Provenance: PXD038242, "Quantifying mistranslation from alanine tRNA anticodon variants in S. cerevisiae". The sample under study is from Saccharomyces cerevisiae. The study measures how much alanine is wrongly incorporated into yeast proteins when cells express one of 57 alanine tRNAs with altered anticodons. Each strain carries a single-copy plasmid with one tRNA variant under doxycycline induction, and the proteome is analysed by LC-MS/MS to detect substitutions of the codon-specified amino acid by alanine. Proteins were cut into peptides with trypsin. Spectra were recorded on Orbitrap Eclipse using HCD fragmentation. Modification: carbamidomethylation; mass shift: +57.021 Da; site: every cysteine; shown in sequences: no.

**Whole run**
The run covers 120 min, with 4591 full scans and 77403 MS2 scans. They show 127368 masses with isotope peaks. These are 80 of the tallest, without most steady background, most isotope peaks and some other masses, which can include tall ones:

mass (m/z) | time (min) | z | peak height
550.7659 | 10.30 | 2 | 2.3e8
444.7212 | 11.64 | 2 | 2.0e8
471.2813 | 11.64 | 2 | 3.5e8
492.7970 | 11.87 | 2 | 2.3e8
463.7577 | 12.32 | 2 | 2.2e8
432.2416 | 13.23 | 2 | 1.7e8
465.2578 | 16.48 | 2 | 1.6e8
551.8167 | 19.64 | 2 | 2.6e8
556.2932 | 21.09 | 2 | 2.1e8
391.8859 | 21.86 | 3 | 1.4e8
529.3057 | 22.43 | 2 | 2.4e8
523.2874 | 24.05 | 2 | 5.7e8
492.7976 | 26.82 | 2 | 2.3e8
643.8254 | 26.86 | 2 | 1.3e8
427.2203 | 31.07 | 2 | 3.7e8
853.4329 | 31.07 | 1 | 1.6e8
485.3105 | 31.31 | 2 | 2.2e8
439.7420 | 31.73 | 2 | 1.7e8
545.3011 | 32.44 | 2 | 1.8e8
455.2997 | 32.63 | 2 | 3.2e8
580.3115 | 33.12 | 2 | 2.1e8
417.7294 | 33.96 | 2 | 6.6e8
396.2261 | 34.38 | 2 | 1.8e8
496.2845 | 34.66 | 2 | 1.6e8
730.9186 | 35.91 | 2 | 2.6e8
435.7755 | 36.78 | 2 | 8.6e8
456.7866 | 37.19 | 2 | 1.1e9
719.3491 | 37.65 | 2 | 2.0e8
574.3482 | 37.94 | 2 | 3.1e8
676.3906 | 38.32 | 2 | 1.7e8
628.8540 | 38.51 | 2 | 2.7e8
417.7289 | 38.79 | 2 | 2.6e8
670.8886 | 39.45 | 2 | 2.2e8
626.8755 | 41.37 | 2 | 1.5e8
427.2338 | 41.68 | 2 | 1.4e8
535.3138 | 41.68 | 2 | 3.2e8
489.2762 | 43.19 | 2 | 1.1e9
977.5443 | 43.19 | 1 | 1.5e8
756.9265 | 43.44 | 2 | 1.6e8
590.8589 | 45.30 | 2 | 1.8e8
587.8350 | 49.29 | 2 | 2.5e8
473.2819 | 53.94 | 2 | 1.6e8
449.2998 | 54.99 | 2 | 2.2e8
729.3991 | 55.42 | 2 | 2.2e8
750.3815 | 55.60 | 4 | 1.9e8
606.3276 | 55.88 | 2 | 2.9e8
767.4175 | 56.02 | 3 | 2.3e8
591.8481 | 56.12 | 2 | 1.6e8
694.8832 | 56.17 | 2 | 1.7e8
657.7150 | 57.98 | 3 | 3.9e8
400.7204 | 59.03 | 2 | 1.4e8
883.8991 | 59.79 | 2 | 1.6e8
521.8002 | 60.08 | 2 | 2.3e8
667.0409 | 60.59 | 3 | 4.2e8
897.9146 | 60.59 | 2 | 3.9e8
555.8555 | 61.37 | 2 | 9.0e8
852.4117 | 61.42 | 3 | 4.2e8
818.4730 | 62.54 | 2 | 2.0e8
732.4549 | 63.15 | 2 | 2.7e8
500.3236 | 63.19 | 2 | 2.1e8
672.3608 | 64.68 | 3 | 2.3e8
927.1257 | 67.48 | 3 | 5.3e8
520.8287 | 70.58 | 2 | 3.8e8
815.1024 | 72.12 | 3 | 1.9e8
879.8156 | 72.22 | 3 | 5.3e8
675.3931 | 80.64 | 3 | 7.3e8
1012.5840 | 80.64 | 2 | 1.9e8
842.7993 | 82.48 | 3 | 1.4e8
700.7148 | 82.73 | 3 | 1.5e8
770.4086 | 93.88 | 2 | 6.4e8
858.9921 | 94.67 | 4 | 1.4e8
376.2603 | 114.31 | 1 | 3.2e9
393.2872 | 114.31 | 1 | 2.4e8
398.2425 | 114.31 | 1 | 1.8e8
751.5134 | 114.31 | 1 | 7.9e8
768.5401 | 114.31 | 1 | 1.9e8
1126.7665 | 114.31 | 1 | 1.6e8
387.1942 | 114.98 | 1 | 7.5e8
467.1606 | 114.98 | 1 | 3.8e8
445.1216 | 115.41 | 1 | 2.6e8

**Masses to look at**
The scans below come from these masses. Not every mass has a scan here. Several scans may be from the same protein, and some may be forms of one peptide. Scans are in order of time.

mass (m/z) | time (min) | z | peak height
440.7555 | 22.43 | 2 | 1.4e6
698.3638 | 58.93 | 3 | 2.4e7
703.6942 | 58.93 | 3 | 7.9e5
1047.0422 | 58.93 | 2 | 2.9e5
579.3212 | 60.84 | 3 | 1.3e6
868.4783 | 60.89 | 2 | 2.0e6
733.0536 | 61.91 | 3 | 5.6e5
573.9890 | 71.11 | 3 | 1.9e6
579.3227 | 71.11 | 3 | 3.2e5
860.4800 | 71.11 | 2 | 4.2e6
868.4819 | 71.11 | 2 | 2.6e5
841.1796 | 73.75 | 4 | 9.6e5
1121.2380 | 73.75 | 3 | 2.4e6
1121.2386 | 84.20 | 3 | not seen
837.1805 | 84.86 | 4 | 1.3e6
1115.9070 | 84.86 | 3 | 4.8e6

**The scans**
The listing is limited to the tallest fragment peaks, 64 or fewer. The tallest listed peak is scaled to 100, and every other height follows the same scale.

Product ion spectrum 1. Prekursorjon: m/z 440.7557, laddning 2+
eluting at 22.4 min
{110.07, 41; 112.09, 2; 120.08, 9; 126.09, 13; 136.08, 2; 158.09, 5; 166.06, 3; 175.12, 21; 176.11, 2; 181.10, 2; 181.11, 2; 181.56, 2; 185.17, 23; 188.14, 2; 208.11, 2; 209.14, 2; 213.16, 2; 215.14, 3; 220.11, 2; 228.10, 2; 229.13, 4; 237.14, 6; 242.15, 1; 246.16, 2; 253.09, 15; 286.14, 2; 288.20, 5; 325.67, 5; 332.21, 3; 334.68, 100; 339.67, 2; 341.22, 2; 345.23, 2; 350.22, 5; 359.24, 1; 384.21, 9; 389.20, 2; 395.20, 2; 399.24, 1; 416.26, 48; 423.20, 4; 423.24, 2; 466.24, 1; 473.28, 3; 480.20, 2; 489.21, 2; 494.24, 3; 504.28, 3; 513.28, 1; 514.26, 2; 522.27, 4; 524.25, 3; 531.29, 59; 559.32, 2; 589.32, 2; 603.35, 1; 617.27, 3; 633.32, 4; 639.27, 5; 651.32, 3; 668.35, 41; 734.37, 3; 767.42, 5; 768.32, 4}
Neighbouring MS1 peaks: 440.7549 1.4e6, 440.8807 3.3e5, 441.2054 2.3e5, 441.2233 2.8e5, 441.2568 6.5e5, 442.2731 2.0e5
Assigned peaks:
y_1	175.12
y_2	246.16
y_3	359.24
b_2	253.09
b_3	423.20
b_4	522.27
y_1-NH3	158.09
y_2-NH3	229.13
a_3	395.20
H immonium	110.07
R-NH3 immonium	112.09
K(ac)-NH3 immonium	126.09
Best match: DHK(ac)VLAR (80%); or anything else (20%)
Source protein: Fatty acid synthase subunit alpha (FAS2, P19097), if the peptide is right

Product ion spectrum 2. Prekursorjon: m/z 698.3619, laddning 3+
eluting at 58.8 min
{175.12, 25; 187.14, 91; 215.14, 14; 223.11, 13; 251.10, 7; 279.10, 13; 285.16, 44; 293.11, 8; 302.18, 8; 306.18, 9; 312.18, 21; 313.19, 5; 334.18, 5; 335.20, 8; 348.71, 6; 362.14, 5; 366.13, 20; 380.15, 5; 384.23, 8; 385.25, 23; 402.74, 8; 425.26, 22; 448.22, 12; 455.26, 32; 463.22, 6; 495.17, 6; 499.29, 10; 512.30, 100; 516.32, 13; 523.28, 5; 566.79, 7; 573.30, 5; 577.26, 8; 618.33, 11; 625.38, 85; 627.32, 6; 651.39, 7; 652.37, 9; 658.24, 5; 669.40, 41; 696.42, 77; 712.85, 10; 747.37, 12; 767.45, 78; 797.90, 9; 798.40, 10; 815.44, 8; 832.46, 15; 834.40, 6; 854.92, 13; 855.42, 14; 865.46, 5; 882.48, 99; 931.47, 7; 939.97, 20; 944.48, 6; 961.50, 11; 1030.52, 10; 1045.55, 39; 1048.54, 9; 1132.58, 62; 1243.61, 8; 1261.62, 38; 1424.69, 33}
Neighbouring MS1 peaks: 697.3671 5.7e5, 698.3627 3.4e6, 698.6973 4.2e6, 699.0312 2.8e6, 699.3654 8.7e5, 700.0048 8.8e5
Assigned peaks:
y_1	175.12
y_2	312.18
y_3	425.26
y_4	512.30
y_5	625.38
y_5++	313.19
y_6	696.42
y_6++	348.71
y_7	767.45
y_7++	384.23
y_8	882.48
y_9	1045.55
y_9++	523.28
y_10	1132.58
y_10++	566.79
y_11	1261.62
y_12	1424.69
y_12++	712.85
y_13++	797.90
y_14++	854.92
y_15++	939.97
b_2	215.14
b_3	385.25
b_4	499.29
b_5	669.40
b_5++	335.20
b_6	832.46
b_7	961.50
b_8	1048.54
y_8-NH3	865.46
y_11-H2O	1243.61
y_15-NH3++	931.47
b_5-H2O	651.39
b_5-NH3	652.37
b_6-NH3	815.44
b_7-NH3	944.48
b_8-H2O	1030.52
a_2	187.14
SY-CO internal	223.11
SY internal	251.10
YD internal	279.10
K(ac)N internal	285.16
YE internal	293.11
K(ac)Y-CO internal	306.18
K(ac)Y internal	334.18
YES-H2O internal	362.14
SYD internal	366.13
YES internal	380.15
NK(ac)Y internal	448.22
K(ac)NK(ac) internal	455.26
K(ac)YE internal	463.22
ESYD internal	495.17
NK(ac)YE internal	577.26
K(ac)NK(ac)Y internal	618.33
y_13++ 13C	798.40
y_14++ 13C	855.42
Best match: TLK(ac)NK(ac)YESYDAALSLHR (90%)
Source protein: Fatty acid synthase subunit alpha (FAS2, P19097)

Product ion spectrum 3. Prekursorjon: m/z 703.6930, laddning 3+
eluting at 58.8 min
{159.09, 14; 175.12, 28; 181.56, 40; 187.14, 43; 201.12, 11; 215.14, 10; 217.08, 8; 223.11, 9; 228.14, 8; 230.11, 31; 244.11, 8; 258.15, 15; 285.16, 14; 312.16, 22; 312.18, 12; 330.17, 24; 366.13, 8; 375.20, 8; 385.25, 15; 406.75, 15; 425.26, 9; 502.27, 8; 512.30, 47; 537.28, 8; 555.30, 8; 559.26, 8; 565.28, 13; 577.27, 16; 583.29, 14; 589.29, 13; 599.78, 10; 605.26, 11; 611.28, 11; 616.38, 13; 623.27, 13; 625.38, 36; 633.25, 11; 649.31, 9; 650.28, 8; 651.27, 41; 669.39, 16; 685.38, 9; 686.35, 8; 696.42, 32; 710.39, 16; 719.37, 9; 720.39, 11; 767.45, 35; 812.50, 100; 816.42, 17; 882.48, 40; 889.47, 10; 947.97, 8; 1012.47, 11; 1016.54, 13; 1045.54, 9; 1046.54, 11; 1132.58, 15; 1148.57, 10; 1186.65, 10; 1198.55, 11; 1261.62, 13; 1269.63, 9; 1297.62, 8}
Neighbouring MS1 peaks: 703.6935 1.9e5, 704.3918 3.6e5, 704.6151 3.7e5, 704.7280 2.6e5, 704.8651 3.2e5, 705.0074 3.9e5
Relative to scan 2, this peptide measures about 15.99 Da heavier. Recurring here: scan 2's y_4, y_5, y_6, y_7, y_8, y_9, y_10 and y_11. Moved by the same mass, divided by the ion's charge: scan 2's y_15++ to 947.97.
Assigned peaks:
y_1	175.12
y_2	312.18
y_3	425.26
y_4	512.30
y_5	625.38
y_6	696.42
y_7	767.45
y_8	882.48
y_9	1045.54
y_10	1132.58
y_11	1261.62
y_15++	947.97
b_2	215.14
a_2	187.14
SYD internal	366.13
ALSL internal	385.25
y_9 13C	1046.54
Best match: TLK(succ)NKYESYDAALSLHR (55%); or TLKNK(succ)YESYDAALSLHR (35%)
Localization is not certain.
Source protein: Fatty acid synthase subunit alpha (FAS2, P19097)

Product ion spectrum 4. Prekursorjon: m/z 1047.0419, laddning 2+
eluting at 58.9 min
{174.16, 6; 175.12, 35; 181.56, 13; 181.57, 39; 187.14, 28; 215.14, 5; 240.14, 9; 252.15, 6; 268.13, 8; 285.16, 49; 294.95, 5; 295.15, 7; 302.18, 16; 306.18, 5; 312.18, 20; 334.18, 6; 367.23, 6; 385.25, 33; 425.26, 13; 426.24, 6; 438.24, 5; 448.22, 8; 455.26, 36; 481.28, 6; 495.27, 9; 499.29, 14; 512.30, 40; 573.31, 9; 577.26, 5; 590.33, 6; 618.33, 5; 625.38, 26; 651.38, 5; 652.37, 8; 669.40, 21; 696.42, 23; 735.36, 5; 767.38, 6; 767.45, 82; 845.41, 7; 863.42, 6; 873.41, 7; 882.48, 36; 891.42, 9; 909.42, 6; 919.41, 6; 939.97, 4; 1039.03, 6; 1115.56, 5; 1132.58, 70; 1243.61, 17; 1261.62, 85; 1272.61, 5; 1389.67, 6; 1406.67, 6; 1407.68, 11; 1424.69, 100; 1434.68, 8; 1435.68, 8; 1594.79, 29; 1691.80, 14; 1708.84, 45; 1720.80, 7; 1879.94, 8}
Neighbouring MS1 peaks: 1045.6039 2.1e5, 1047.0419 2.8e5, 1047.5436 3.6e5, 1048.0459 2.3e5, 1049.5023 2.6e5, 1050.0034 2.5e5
Same neutral mass as scan 2, in a different charge state and at about the same time. Recurring here: scan 2's y_5, y_6, y_7, y_8, y_10, y_11, y_12 and y_15++.
Assigned peaks:
y_1	175.12
y_2	312.18
y_3	425.26
y_4	512.30
y_5	625.38
y_6	696.42
y_7	767.45
y_8	882.48
y_10	1132.58
y_11	1261.62
y_12	1424.69
y_13	1594.79
y_14	1708.84
y_15++	939.97
b_2	215.14
b_3	385.25
b_4	499.29
b_5	669.40
y_2-NH3	295.15
y_4-NH3	495.27
y_10-NH3	1115.56
y_11-H2O	1243.61
y_12-H2O	1406.67
y_14-NH3	1691.80
b_3-H2O	367.23
b_4-H2O	481.28
b_5-H2O	651.38
b_5-NH3	652.37
a_2	187.14
K(ac)N internal	285.16
K(ac)Y-CO internal	306.18
K(ac)Y internal	334.18
NK(ac)Y internal	448.22
K(ac)NK(ac) internal	455.26
NK(ac)YE internal	577.26
K(ac)NK(ac)Y internal	618.33
Best match: TLK(ac)NK(ac)YESYDAALSLHR (90%)
Source protein: Fatty acid synthase subunit alpha (FAS2, P19097)

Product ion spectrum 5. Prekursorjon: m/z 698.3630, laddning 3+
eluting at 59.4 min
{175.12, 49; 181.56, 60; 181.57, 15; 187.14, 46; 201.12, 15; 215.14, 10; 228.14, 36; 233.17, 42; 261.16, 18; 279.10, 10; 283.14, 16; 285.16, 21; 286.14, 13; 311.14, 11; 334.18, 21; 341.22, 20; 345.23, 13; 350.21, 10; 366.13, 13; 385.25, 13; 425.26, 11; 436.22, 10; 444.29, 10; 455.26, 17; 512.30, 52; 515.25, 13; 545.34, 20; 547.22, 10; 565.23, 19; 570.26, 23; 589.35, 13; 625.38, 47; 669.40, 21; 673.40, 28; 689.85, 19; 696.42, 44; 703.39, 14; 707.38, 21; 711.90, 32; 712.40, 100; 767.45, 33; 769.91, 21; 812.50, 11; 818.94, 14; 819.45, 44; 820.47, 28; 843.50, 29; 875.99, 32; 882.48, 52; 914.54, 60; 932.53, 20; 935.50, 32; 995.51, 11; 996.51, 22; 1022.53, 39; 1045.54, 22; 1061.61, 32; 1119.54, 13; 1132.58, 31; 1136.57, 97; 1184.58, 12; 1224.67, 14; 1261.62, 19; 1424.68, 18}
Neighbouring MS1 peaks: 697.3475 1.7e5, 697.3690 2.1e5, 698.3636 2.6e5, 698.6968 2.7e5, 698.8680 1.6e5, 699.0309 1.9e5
Same neutral mass as scan 4, at another charge and at about the same time. Shared peaks include that scan's y_4, y_5, y_6, y_7, y_8, y_10, y_11 and y_12.
Assigned peaks:
y_1	175.12
y_3	425.26
y_4	512.30
y_5	625.38
y_6	696.42
y_7	767.45
y_8	882.48
y_9	1045.54
y_10	1132.58
y_11	1261.62
y_12	1424.68
y_16++	996.51
b_2	215.14
b_3	385.25
b_5	669.40
a_2	187.14
SYD internal	366.13
K(ac)NK(ac) internal	455.26
Best match: TLK(ac)NK(ac)YESYDAALSLHR (90%)
Source protein: Fatty acid synthase subunit alpha (FAS2, P19097)

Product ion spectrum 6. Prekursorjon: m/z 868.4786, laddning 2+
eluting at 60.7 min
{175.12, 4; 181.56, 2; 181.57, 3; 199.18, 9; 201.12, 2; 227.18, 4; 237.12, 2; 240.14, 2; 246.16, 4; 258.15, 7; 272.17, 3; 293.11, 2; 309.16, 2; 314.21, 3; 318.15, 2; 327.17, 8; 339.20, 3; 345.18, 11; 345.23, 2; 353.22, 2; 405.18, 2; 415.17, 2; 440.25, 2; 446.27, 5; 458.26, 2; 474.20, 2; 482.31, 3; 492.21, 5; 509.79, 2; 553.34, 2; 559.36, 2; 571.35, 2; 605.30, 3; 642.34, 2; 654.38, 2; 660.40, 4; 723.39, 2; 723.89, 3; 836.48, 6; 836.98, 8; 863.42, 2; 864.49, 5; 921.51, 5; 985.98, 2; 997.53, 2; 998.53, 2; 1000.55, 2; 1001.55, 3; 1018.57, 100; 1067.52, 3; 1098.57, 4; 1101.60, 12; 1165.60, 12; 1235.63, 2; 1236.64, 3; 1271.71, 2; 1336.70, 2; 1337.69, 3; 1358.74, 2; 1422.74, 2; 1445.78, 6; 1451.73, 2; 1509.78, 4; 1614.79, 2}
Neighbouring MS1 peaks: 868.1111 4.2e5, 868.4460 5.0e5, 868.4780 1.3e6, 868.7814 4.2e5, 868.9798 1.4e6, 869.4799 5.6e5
Assigned peaks:
y_1	175.12
y_2	246.16
y_3	345.23
y_4	446.27
y_5	559.36
y_6	660.40
y_8	864.49
y_9	921.51
y_10	1018.57
y_10++	509.79
y_11	1165.60
y_13	1422.74
y_14	1509.78
b_2	227.18
b_3	314.21
b_5	571.35
y_10-H2O	1000.55
y_10-NH3	1001.55
y_11-CH4SO	1101.60
y_12-CH4SO	1271.71
y_13-CH4SO	1358.74
y_14-CH4SO	1445.78
b_5-H2O	553.34
b_6-CH4SO	654.38
a_2	199.18
precursor-CH4SO++	836.48
IS internal	201.12
SK(ac)-H2O internal	240.14
SK(ac) internal	258.15
K(ac)M(ox) internal	318.15
SSK(ac)-H2O internal	327.17
SSK(ac) internal	345.18
SK(ac)M(ox) internal	405.18
ISSK(ac) internal	458.26
SSK(ac)M(ox) internal	492.21
precursor-CH4SO++ 13C	836.98
Best match: LISSK(ac)M(ox)PGGFTITVAR (99%)
Source protein: Fatty acid synthase subunit alpha (FAS2, P19097)

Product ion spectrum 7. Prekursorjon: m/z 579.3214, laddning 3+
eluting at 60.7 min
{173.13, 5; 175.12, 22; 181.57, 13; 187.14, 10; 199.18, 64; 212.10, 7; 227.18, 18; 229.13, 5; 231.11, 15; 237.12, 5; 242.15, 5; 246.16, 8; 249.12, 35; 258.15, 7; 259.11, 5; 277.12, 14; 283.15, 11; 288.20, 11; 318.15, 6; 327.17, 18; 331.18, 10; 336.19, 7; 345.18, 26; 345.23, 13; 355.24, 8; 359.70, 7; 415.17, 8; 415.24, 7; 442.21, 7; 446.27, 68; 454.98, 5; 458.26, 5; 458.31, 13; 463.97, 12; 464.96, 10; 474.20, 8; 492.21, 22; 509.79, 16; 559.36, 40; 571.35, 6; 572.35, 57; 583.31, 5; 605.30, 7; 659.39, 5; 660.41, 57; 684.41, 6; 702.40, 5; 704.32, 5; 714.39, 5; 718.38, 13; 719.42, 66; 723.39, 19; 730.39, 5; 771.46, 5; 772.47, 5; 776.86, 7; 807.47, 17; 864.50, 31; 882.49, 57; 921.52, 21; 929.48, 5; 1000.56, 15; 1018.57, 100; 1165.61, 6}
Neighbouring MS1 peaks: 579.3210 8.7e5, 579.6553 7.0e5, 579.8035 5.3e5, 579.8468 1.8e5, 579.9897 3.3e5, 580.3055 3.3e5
Same neutral mass as scan 6, at another charge and at about the same time. Shared peaks include that scan's y_4, y_5, y_6, y_8, y_9, y_10, y_10++ and y_11.
Assigned peaks:
y_1	175.12
y_2	246.16
y_3	345.23
y_4	446.27
y_5	559.36
y_6	660.41
y_7	807.47
y_8	864.50
y_9	921.52
y_10	1018.57
y_10++	509.79
y_11	1165.61
y_11++	583.31
b_2	227.18
b_5	571.35
b_6	718.38
b_6++	359.70
b_9	929.48
y_2-NH3	229.13
y_10-H2O	1000.56
a_2	199.18
PGG internal	212.10
FT-H2O internal	231.11
FT internal	249.12
SK(ac) internal	258.15
K(ac)M(ox) internal	318.15
SSK(ac)-H2O internal	327.17
SSK(ac) internal	345.18
ISSK(ac) internal	458.26
SSK(ac)M(ox) internal	492.21
Best match: LISSK(ac)M(ox)PGGFTITVAR (99%)
Source protein: Fatty acid synthase subunit alpha (FAS2, P19097)

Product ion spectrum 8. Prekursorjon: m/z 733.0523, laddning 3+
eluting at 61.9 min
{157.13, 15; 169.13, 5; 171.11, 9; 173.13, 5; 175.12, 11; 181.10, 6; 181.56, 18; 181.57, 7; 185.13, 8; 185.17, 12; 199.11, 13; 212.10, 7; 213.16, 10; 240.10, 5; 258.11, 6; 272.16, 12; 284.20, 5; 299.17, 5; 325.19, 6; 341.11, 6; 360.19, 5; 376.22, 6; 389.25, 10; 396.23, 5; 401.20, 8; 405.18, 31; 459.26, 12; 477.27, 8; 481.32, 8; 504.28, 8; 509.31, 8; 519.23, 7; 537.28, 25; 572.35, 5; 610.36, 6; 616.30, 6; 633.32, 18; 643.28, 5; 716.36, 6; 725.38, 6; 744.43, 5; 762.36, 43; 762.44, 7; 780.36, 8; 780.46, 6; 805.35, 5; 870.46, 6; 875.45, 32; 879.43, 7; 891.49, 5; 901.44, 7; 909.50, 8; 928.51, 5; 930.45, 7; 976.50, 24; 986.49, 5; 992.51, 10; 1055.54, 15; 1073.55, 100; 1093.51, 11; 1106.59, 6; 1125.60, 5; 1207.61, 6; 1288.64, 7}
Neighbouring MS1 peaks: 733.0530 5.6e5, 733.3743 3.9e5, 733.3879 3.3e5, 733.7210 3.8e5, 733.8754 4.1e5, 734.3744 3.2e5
Assigned peaks:
y_1	175.12
y_3	389.25
y_4	504.28
y_5	633.32
y_6	762.36
y_7	875.45
y_8	976.50
y_9	1073.55
y_9++	537.28
y_11	1288.64
b_2	185.13
b_4	299.17
b_5	396.23
b_6	509.31
b_7	610.36
b_8	780.46
b_9	909.50
y_5-NH3	616.30
y_9-H2O	1055.54
b_9-H2O	891.49
b_11-H2O	1106.59
a_2	157.13
a_6	481.32
LG internal	171.11
PT-H2O internal	181.10
PT internal	199.11
GGP internal	212.10
TK(ac) internal	272.16
LGGP internal	325.19
TK(ac)E internal	401.20
Best match: ALGGPITK(ac)ESQPTIEEDLTR (99%)
Source protein: Fatty acid synthase subunit alpha (FAS2, P19097)

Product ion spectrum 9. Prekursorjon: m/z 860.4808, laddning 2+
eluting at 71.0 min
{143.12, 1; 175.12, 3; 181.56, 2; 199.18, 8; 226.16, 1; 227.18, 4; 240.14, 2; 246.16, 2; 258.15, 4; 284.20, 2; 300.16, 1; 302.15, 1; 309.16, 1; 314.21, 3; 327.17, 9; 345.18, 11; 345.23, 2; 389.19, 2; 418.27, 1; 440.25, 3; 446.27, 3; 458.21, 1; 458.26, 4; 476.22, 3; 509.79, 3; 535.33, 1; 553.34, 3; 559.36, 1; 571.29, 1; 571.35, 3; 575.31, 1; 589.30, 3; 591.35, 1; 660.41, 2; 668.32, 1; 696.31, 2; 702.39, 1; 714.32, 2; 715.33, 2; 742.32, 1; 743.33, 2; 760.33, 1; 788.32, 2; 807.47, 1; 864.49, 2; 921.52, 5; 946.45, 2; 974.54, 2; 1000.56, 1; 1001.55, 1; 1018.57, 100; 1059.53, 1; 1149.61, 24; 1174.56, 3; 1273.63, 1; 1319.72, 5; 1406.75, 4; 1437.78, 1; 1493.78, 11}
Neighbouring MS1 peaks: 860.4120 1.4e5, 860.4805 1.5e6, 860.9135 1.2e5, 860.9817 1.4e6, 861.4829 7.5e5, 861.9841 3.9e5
Compared with scan 7, this peptide measures about 16.00 Da lighter. Shared peaks include scan 7's y_4, y_5, y_6, y_7, y_8, y_9, y_10 and y_10++. Moved by the same mass, divided by the ion's charge: that scan's b_6 to 702.39, y_11 to 1149.61, y_11++ to 575.31.
Assigned peaks:
y_1	175.12
y_2	246.16
y_3	345.23
y_4	446.27
y_5	559.36
y_6	660.41
y_7	807.47
y_8	864.49
y_9	921.52
y_10	1018.57
y_10++	509.79
y_11	1149.61
y_11++	575.31
y_12	1319.72
y_13	1406.75
y_14	1493.78
b_2	227.18
b_3	314.21
b_5	571.35
b_6	702.39
y_10-H2O	1000.56
y_10-NH3	1001.55
b_5-H2O	553.34
a_2	199.18
SK(ac)-H2O internal	240.14
SK(ac) internal	258.15
K(ac)M internal	302.15
SSK(ac)-H2O internal	327.17
SSK(ac) internal	345.18
SK(ac)M internal	389.19
ISSK(ac) internal	458.26
SSK(ac)M internal	476.22
K(ac) immonium	143.12
Best match: LISSK(ac)MPGGFTITVAR (99%)
Source protein: Fatty acid synthase subunit alpha (FAS2, P19097)
Further peaks fit a co-eluting peptide: LADM(ox)VDIDDVEEALR/2 at m/z 860.41, with b_3 300.16, y_8 946.45, y_9 1059.53, y_10 1174.56, y_11 1273.63

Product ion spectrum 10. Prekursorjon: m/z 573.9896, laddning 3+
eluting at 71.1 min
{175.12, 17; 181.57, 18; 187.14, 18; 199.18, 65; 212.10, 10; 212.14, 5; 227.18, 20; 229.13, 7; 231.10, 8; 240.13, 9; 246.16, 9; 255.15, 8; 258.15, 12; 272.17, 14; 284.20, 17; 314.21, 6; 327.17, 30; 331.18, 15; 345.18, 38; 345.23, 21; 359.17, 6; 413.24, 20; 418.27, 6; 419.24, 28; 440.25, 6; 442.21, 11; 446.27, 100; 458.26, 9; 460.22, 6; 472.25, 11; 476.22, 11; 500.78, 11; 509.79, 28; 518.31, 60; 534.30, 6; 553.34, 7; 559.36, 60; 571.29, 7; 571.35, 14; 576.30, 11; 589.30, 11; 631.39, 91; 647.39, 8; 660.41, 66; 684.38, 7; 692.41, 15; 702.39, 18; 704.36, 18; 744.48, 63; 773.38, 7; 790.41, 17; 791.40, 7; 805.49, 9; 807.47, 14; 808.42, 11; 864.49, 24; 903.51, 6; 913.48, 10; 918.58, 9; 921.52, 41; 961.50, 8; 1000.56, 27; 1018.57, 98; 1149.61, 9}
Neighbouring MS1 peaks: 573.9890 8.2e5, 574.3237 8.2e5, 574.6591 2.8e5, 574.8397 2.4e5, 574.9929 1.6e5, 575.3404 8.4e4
The same neutral mass as scan 9, at another charge and at about the same time. The peaks in common include scan 9's y_5, y_6, y_7, y_8, y_9, y_10, y_10++ and y_11.
Assigned peaks:
y_1	175.12
y_2	246.16
y_3	345.23
y_4	446.27
y_5	559.36
y_6	660.41
y_7	807.47
y_8	864.49
y_9	921.52
y_10	1018.57
y_10++	509.79
y_11	1149.61
b_2	227.18
b_3	314.21
b_5	571.35
b_6	702.39
b_9	913.48
y_2-NH3	229.13
y_9-H2O	903.51
y_10-H2O	1000.56
y_10-H2O++	500.78
b_5-H2O	553.34
b_6-H2O	684.38
a_2	199.18
PGG internal	212.10
SK(ac)-H2O internal	240.13
SK(ac) internal	258.15
SSK(ac)-H2O internal	327.17
SSK(ac) internal	345.18
PGGF internal	359.17
ISSK(ac) internal	458.26
PGGFT internal	460.22
SSK(ac)M internal	476.22
Best match: LISSK(ac)MPGGFTITVAR (99%)
Source protein: Fatty acid synthase subunit alpha (FAS2, P19097)

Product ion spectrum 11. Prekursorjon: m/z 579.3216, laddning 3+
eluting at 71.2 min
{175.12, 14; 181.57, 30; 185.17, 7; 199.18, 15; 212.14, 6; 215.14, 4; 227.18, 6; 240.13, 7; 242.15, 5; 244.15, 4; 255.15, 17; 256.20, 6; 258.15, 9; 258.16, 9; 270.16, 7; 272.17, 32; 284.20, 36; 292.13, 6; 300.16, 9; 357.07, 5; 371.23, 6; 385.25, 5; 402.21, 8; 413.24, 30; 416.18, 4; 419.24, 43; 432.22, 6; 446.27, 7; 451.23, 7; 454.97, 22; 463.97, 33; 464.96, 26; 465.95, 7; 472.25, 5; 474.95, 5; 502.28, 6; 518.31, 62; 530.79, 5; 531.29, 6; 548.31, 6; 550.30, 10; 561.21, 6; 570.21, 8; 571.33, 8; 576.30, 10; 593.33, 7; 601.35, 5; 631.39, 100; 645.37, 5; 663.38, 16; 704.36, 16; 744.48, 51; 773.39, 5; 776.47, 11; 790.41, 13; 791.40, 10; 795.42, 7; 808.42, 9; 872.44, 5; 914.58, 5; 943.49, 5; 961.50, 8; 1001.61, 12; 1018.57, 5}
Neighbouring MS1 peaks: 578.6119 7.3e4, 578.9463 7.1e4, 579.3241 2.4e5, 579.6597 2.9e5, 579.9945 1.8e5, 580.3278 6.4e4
The same neutral mass as scan 6, in a different charge state, but 10 min later. The peaks in common include scan 6's b_2, y_1, y_4 and y_10.
Assigned peaks:
y_1	175.12
y_4	446.27
y_10	1018.57
b_2	227.18
a_2	199.18
Best match: LISSK(ac)M(ox)PGGFTITVAR (85%); or anything else (15%)
Source protein: Fatty acid synthase subunit alpha (FAS2, P19097)

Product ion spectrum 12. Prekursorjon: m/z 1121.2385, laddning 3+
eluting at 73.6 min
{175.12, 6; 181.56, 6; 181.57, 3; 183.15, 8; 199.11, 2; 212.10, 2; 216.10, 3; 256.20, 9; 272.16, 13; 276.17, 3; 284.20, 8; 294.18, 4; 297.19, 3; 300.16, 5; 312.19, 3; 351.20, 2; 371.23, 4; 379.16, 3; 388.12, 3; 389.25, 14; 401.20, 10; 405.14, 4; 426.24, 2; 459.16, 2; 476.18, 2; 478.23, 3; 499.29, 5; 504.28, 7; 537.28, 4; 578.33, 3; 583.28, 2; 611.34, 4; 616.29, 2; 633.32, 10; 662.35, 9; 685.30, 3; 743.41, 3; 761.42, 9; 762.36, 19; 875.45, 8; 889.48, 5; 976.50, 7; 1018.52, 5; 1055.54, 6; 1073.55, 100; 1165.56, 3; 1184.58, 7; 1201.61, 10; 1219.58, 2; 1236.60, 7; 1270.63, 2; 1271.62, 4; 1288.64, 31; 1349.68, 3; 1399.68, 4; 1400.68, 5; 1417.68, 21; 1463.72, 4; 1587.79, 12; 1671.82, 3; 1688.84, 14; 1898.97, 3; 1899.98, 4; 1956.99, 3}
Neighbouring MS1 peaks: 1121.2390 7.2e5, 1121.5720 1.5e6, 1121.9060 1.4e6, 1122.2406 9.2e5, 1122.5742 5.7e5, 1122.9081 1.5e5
Relative to scan 8, the neutral mass is about 1164.56 Da heavier. Shared peaks include that scan's y_4, y_5, y_6, y_7, y_8, y_9, y_9++ and y_11. Shifted by that mass: scan 8's b_2 to 1349.68 (b_11 here), b_4 to 1463.72 (b_13 here).
Assigned peaks:
y_1	175.12
y_2	276.17
y_3	389.25
y_4	504.28
y_5	633.32
y_6	762.36
y_7	875.45
y_8	976.50
y_9	1073.55
y_9++	537.28
y_10	1201.61
y_11	1288.64
y_12	1417.68
y_13	1587.79
y_14	1688.84
y_16	1898.97
b_2	284.20
b_3	371.23
b_4	499.29
b_5	662.35
b_6	761.42
b_7	889.48
b_8	1018.52
b_9	1165.56
b_9++	583.28
b_10	1236.60
b_11	1349.68
b_13	1463.72
y_5-NH3	616.29
y_9-H2O	1055.54
y_10-NH3	1184.58
y_11-H2O	1270.63
y_11-NH3	1271.62
y_12-H2O	1399.68
y_14-NH3	1671.82
b_6-H2O	743.41
b_10-NH3	1219.58
a_2	256.20
PT internal	199.11
GGP internal	212.10
SQ internal	216.10
TK(ac) internal	272.16
PIT-H2O internal	294.18
K(ac)E internal	300.16
PIT internal	312.19
SQY internal	379.16
TK(ac)E internal	401.20
QEM(ox) internal	405.14
QEM(ox)A internal	476.18
SQYV internal	478.23
PITK(ac)E internal	611.34
PTIEED internal	685.30
y_12-H2O 13C	1400.68
y_16 13C	1899.98
Best match: K(ac)LSQYVQEM(ox)ALGGPITK(ac)ESQPTIEEDLTR (85%); or anything else (15%)
Source protein: Fatty acid synthase subunit alpha (FAS2, P19097)

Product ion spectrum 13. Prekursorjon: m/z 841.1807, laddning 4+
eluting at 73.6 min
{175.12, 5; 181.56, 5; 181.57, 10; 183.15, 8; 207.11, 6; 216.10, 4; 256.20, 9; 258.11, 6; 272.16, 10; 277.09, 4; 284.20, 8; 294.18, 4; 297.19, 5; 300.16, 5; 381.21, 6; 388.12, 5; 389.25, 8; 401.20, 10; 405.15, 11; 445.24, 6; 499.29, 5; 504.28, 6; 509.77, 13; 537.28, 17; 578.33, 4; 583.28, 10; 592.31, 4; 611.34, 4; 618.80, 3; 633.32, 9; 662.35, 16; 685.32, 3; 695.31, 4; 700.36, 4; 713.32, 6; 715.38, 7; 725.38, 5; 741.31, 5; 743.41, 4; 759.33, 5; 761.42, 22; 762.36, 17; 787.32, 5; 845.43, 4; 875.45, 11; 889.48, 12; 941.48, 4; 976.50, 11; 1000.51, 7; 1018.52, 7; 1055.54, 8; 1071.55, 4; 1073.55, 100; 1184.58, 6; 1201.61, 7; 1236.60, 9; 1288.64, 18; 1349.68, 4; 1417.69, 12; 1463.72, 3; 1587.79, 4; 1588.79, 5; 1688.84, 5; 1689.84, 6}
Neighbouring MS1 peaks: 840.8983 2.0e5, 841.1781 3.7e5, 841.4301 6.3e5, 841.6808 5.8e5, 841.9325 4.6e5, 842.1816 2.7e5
The same neutral mass as scan 12, at another charge and at about the same time. Recurring here: that scan's y_8, y_9, y_9++, y_10, y_11, y_12, y_13 and y_14.
Assigned peaks:
y_1	175.12
y_3	389.25
y_4	504.28
y_5	633.32
y_6	762.36
y_7	875.45
y_8	976.50
y_9	1073.55
y_9++	537.28
y_10	1201.61
y_11	1288.64
y_12	1417.69
y_13	1587.79
y_14	1688.84
b_2	284.20
b_4	499.29
b_5	662.35
b_6	761.42
b_6++	381.21
b_7	889.48
b_7++	445.24
b_8	1018.52
b_8++	509.77
b_9++	583.28
b_10	1236.60
b_10++	618.80
b_11	1349.68
b_13	1463.72
y_9-H2O	1055.54
y_10-NH3	1184.58
y_10-H2O++	592.31
y_16-NH3++	941.48
b_6-H2O	743.41
b_8-H2O	1000.51
a_2	256.20
SQ internal	216.10
QE internal	258.11
TK(ac) internal	272.16
EM(ox) internal	277.09
K(ac)E internal	300.16
TK(ac)E internal	401.20
QEM(ox) internal	405.15
PITK(ac)E internal	611.34
y_13 13C	1588.79
y_14 13C	1689.84
Best match: K(ac)LSQYVQEM(ox)ALGGPITK(ac)ESQPTIEEDLTR (60%); or (ac)-KLSQYVQEM(ox)ALGGPITK(ac)ESQPTIEEDLTR (20%); or anything else (20%)
Localization is not certain.
Source protein: Fatty acid synthase subunit alpha (FAS2, P19097), if the peptide is right

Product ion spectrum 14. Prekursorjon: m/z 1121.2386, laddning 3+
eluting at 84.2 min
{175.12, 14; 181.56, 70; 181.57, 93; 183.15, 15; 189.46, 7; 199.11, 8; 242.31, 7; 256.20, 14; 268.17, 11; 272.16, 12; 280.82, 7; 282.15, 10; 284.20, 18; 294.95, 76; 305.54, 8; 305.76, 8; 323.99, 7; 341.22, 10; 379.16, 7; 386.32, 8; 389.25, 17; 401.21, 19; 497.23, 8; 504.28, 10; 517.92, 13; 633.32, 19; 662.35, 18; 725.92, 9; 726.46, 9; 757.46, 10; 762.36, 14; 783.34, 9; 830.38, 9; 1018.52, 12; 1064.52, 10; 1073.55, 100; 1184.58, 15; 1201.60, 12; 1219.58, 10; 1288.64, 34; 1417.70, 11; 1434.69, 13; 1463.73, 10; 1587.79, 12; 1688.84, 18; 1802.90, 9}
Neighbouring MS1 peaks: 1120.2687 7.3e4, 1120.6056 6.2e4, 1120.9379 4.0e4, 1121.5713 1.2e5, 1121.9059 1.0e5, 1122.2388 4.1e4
Same precursor as scan 12, but 11 min later. The peaks in common include that scan's y_5, y_6, y_9, y_10, y_11, y_12, y_13 and y_14.
Assigned peaks:
y_1	175.12
y_3	389.25
y_4	504.28
y_5	633.32
y_6	762.36
y_9	1073.55
y_10	1201.60
y_11	1288.64
y_12	1417.70
y_13	1587.79
y_14	1688.84
b_2	284.20
b_5	662.35
b_8	1018.52
b_13	1463.73
y_10-NH3	1184.58
b_10-NH3	1219.58
a_2	256.20
PT internal	199.11
GPI internal	268.17
TK(ac) internal	272.16
SQY internal	379.16
TK(ac)E internal	401.21
Best match: K(ac)LSQYVQEM(ox)ALGGPITK(ac)ESQPTIEEDLTR (90%)
Source protein: Fatty acid synthase subunit alpha (FAS2, P19097)

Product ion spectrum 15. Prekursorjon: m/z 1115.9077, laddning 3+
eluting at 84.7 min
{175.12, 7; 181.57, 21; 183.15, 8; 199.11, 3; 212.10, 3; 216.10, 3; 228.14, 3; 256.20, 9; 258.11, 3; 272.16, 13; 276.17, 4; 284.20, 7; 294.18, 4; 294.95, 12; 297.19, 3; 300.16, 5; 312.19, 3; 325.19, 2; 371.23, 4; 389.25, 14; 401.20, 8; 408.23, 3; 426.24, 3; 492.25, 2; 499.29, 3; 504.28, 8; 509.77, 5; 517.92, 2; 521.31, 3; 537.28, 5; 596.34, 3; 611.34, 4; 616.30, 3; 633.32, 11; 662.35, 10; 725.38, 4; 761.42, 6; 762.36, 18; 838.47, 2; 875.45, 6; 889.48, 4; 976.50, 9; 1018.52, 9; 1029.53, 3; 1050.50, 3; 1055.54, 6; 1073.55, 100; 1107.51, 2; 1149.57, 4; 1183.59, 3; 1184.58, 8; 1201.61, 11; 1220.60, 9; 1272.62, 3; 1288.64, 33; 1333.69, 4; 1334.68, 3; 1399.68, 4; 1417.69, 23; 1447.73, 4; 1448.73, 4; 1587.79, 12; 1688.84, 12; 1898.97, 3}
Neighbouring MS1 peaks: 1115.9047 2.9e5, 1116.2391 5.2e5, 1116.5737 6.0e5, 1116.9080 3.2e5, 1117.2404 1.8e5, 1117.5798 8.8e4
Against scan 12, this peptide measures about 15.99 Da lighter. Recurring here: scan 12's y_9, y_9++, y_10, y_11, y_12, y_13, y_14 and y_16. Shifted by that mass: that scan's b_9 to 1149.57, b_10 to 1220.60, b_11 to 1333.69, b_13 to 1447.73.
Assigned peaks:
y_1	175.12
y_2	276.17
y_3	389.25
y_4	504.28
y_5	633.32
y_6	762.36
y_7	875.45
y_8	976.50
y_9	1073.55
y_9++	537.28
y_10	1201.61
y_11	1288.64
y_12	1417.69
y_13	1587.79
y_14	1688.84
y_16	1898.97
b_2	284.20
b_3	371.23
b_4	499.29
b_5	662.35
b_6	761.42
b_7	889.48
b_8	1018.52
b_8++	509.77
b_9	1149.57
b_10	1220.60
b_11	1333.69
b_13	1447.73
b_18++	1029.53
y_5-NH3	616.30
y_9-H2O	1055.54
y_10-H2O	1183.59
y_10-NH3	1184.58
y_12-H2O	1399.68
a_2	256.20
PT internal	199.11
GGP internal	212.10
SQ internal	216.10
VQ internal	228.14
QE internal	258.11
TK(ac) internal	272.16
PIT-H2O internal	294.18
K(ac)E internal	300.16
PIT internal	312.19
LGGP internal	325.19
TK(ac)E internal	401.20
LSQY internal	492.25
PITK(ac)E internal	611.34
b_13 13C	1448.73
Best match: K(ac)LSQYVQEMALGGPITK(ac)ESQPTIEEDLTR (90%)
Source protein: Fatty acid synthase subunit alpha (FAS2, P19097)

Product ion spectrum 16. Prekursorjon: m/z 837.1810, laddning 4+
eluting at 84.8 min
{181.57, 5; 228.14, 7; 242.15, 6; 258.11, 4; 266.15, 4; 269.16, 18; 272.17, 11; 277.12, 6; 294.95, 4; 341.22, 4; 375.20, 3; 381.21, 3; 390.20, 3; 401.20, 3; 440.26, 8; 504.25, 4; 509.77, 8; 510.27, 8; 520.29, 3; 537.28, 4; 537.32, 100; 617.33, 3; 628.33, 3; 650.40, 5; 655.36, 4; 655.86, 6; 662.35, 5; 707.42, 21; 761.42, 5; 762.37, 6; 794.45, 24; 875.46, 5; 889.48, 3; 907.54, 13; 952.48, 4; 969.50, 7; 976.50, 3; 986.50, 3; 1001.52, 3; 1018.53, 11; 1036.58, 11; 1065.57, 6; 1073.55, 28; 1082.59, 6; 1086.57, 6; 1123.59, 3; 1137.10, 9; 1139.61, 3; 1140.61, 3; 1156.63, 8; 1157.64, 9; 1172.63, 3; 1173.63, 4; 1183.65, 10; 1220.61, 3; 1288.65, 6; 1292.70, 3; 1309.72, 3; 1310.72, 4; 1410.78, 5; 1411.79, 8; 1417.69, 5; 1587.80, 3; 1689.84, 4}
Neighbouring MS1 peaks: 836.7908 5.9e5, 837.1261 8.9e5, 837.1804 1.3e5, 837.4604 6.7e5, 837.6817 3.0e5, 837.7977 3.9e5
Assigned peaks:
y_6	762.37
y_7	875.46
y_8	976.50
y_9	1073.55
y_9++	537.28
y_11	1288.65
y_12	1417.69
y_13	1587.80
b_5	662.35
b_6	761.42
b_6++	381.21
b_7	889.48
b_8	1018.53
b_8++	509.77
b_10	1220.61
b_26+++	986.50
y_17-H2O++	969.50
LGG internal	228.14
ALG internal	242.15
TK(ac)E internal	401.20
b_8++ 13C	510.27
Best match: K(ac)LSQYVQEMALGGPITK(ac)ESQPTIEEDLTR (40%); or anything else (60%)
Source protein: Fatty acid synthase subunit alpha (FAS2, P19097), if the peptide is right

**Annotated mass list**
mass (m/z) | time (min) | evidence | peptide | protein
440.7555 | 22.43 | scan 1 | DHK(ac)VLAR (uncertain) | FAS2, if the peptide is right
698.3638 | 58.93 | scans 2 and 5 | TLK(ac)NK(ac)YESYDAALSLHR | FAS2
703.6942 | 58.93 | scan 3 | TLK(succ)NKYESYDAALSLHR (site uncertain) | FAS2
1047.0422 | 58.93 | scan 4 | TLK(ac)NK(ac)YESYDAALSLHR | FAS2
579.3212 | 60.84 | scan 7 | LISSK(ac)M(ox)PGGFTITVAR | FAS2
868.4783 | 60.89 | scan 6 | LISSK(ac)M(ox)PGGFTITVAR | FAS2
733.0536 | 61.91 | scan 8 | ALGGPITK(ac)ESQPTIEEDLTR | FAS2
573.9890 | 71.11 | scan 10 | LISSK(ac)MPGGFTITVAR | FAS2
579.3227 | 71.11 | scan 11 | LISSK(ac)M(ox)PGGFTITVAR | FAS2
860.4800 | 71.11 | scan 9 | LISSK(ac)MPGGFTITVAR | FAS2
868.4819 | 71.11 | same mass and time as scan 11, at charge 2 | LISSK(ac)M(ox)PGGFTITVAR | FAS2
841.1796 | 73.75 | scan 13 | K(ac)LSQYVQEM(ox)ALGGPITK(ac)ESQPTIEEDLTR (uncertain) | FAS2, if the peptide is right
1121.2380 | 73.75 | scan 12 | K(ac)LSQYVQEM(ox)ALGGPITK(ac)ESQPTIEEDLTR | FAS2
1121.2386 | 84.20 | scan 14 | K(ac)LSQYVQEM(ox)ALGGPITK(ac)ESQPTIEEDLTR | FAS2
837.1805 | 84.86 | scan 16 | K(ac)LSQYVQEMALGGPITK(ac)ESQPTIEEDLTR (only a guess) | FAS2, if the peptide is right
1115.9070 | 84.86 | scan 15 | K(ac)LSQYVQEMALGGPITK(ac)ESQPTIEEDLTR | FAS2

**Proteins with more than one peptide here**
- Scans 2, 3, 4, 5, 6, 7, 8, 9, 10, 11, 12, 14 and 15: 4 peptides of Fatty acid synthase subunit alpha (FAS2, P19097). These scans cover residues 60-76, 232-247 and 521-549 of its 1887 residues. Scans 1, 13 and 16 may belong here too.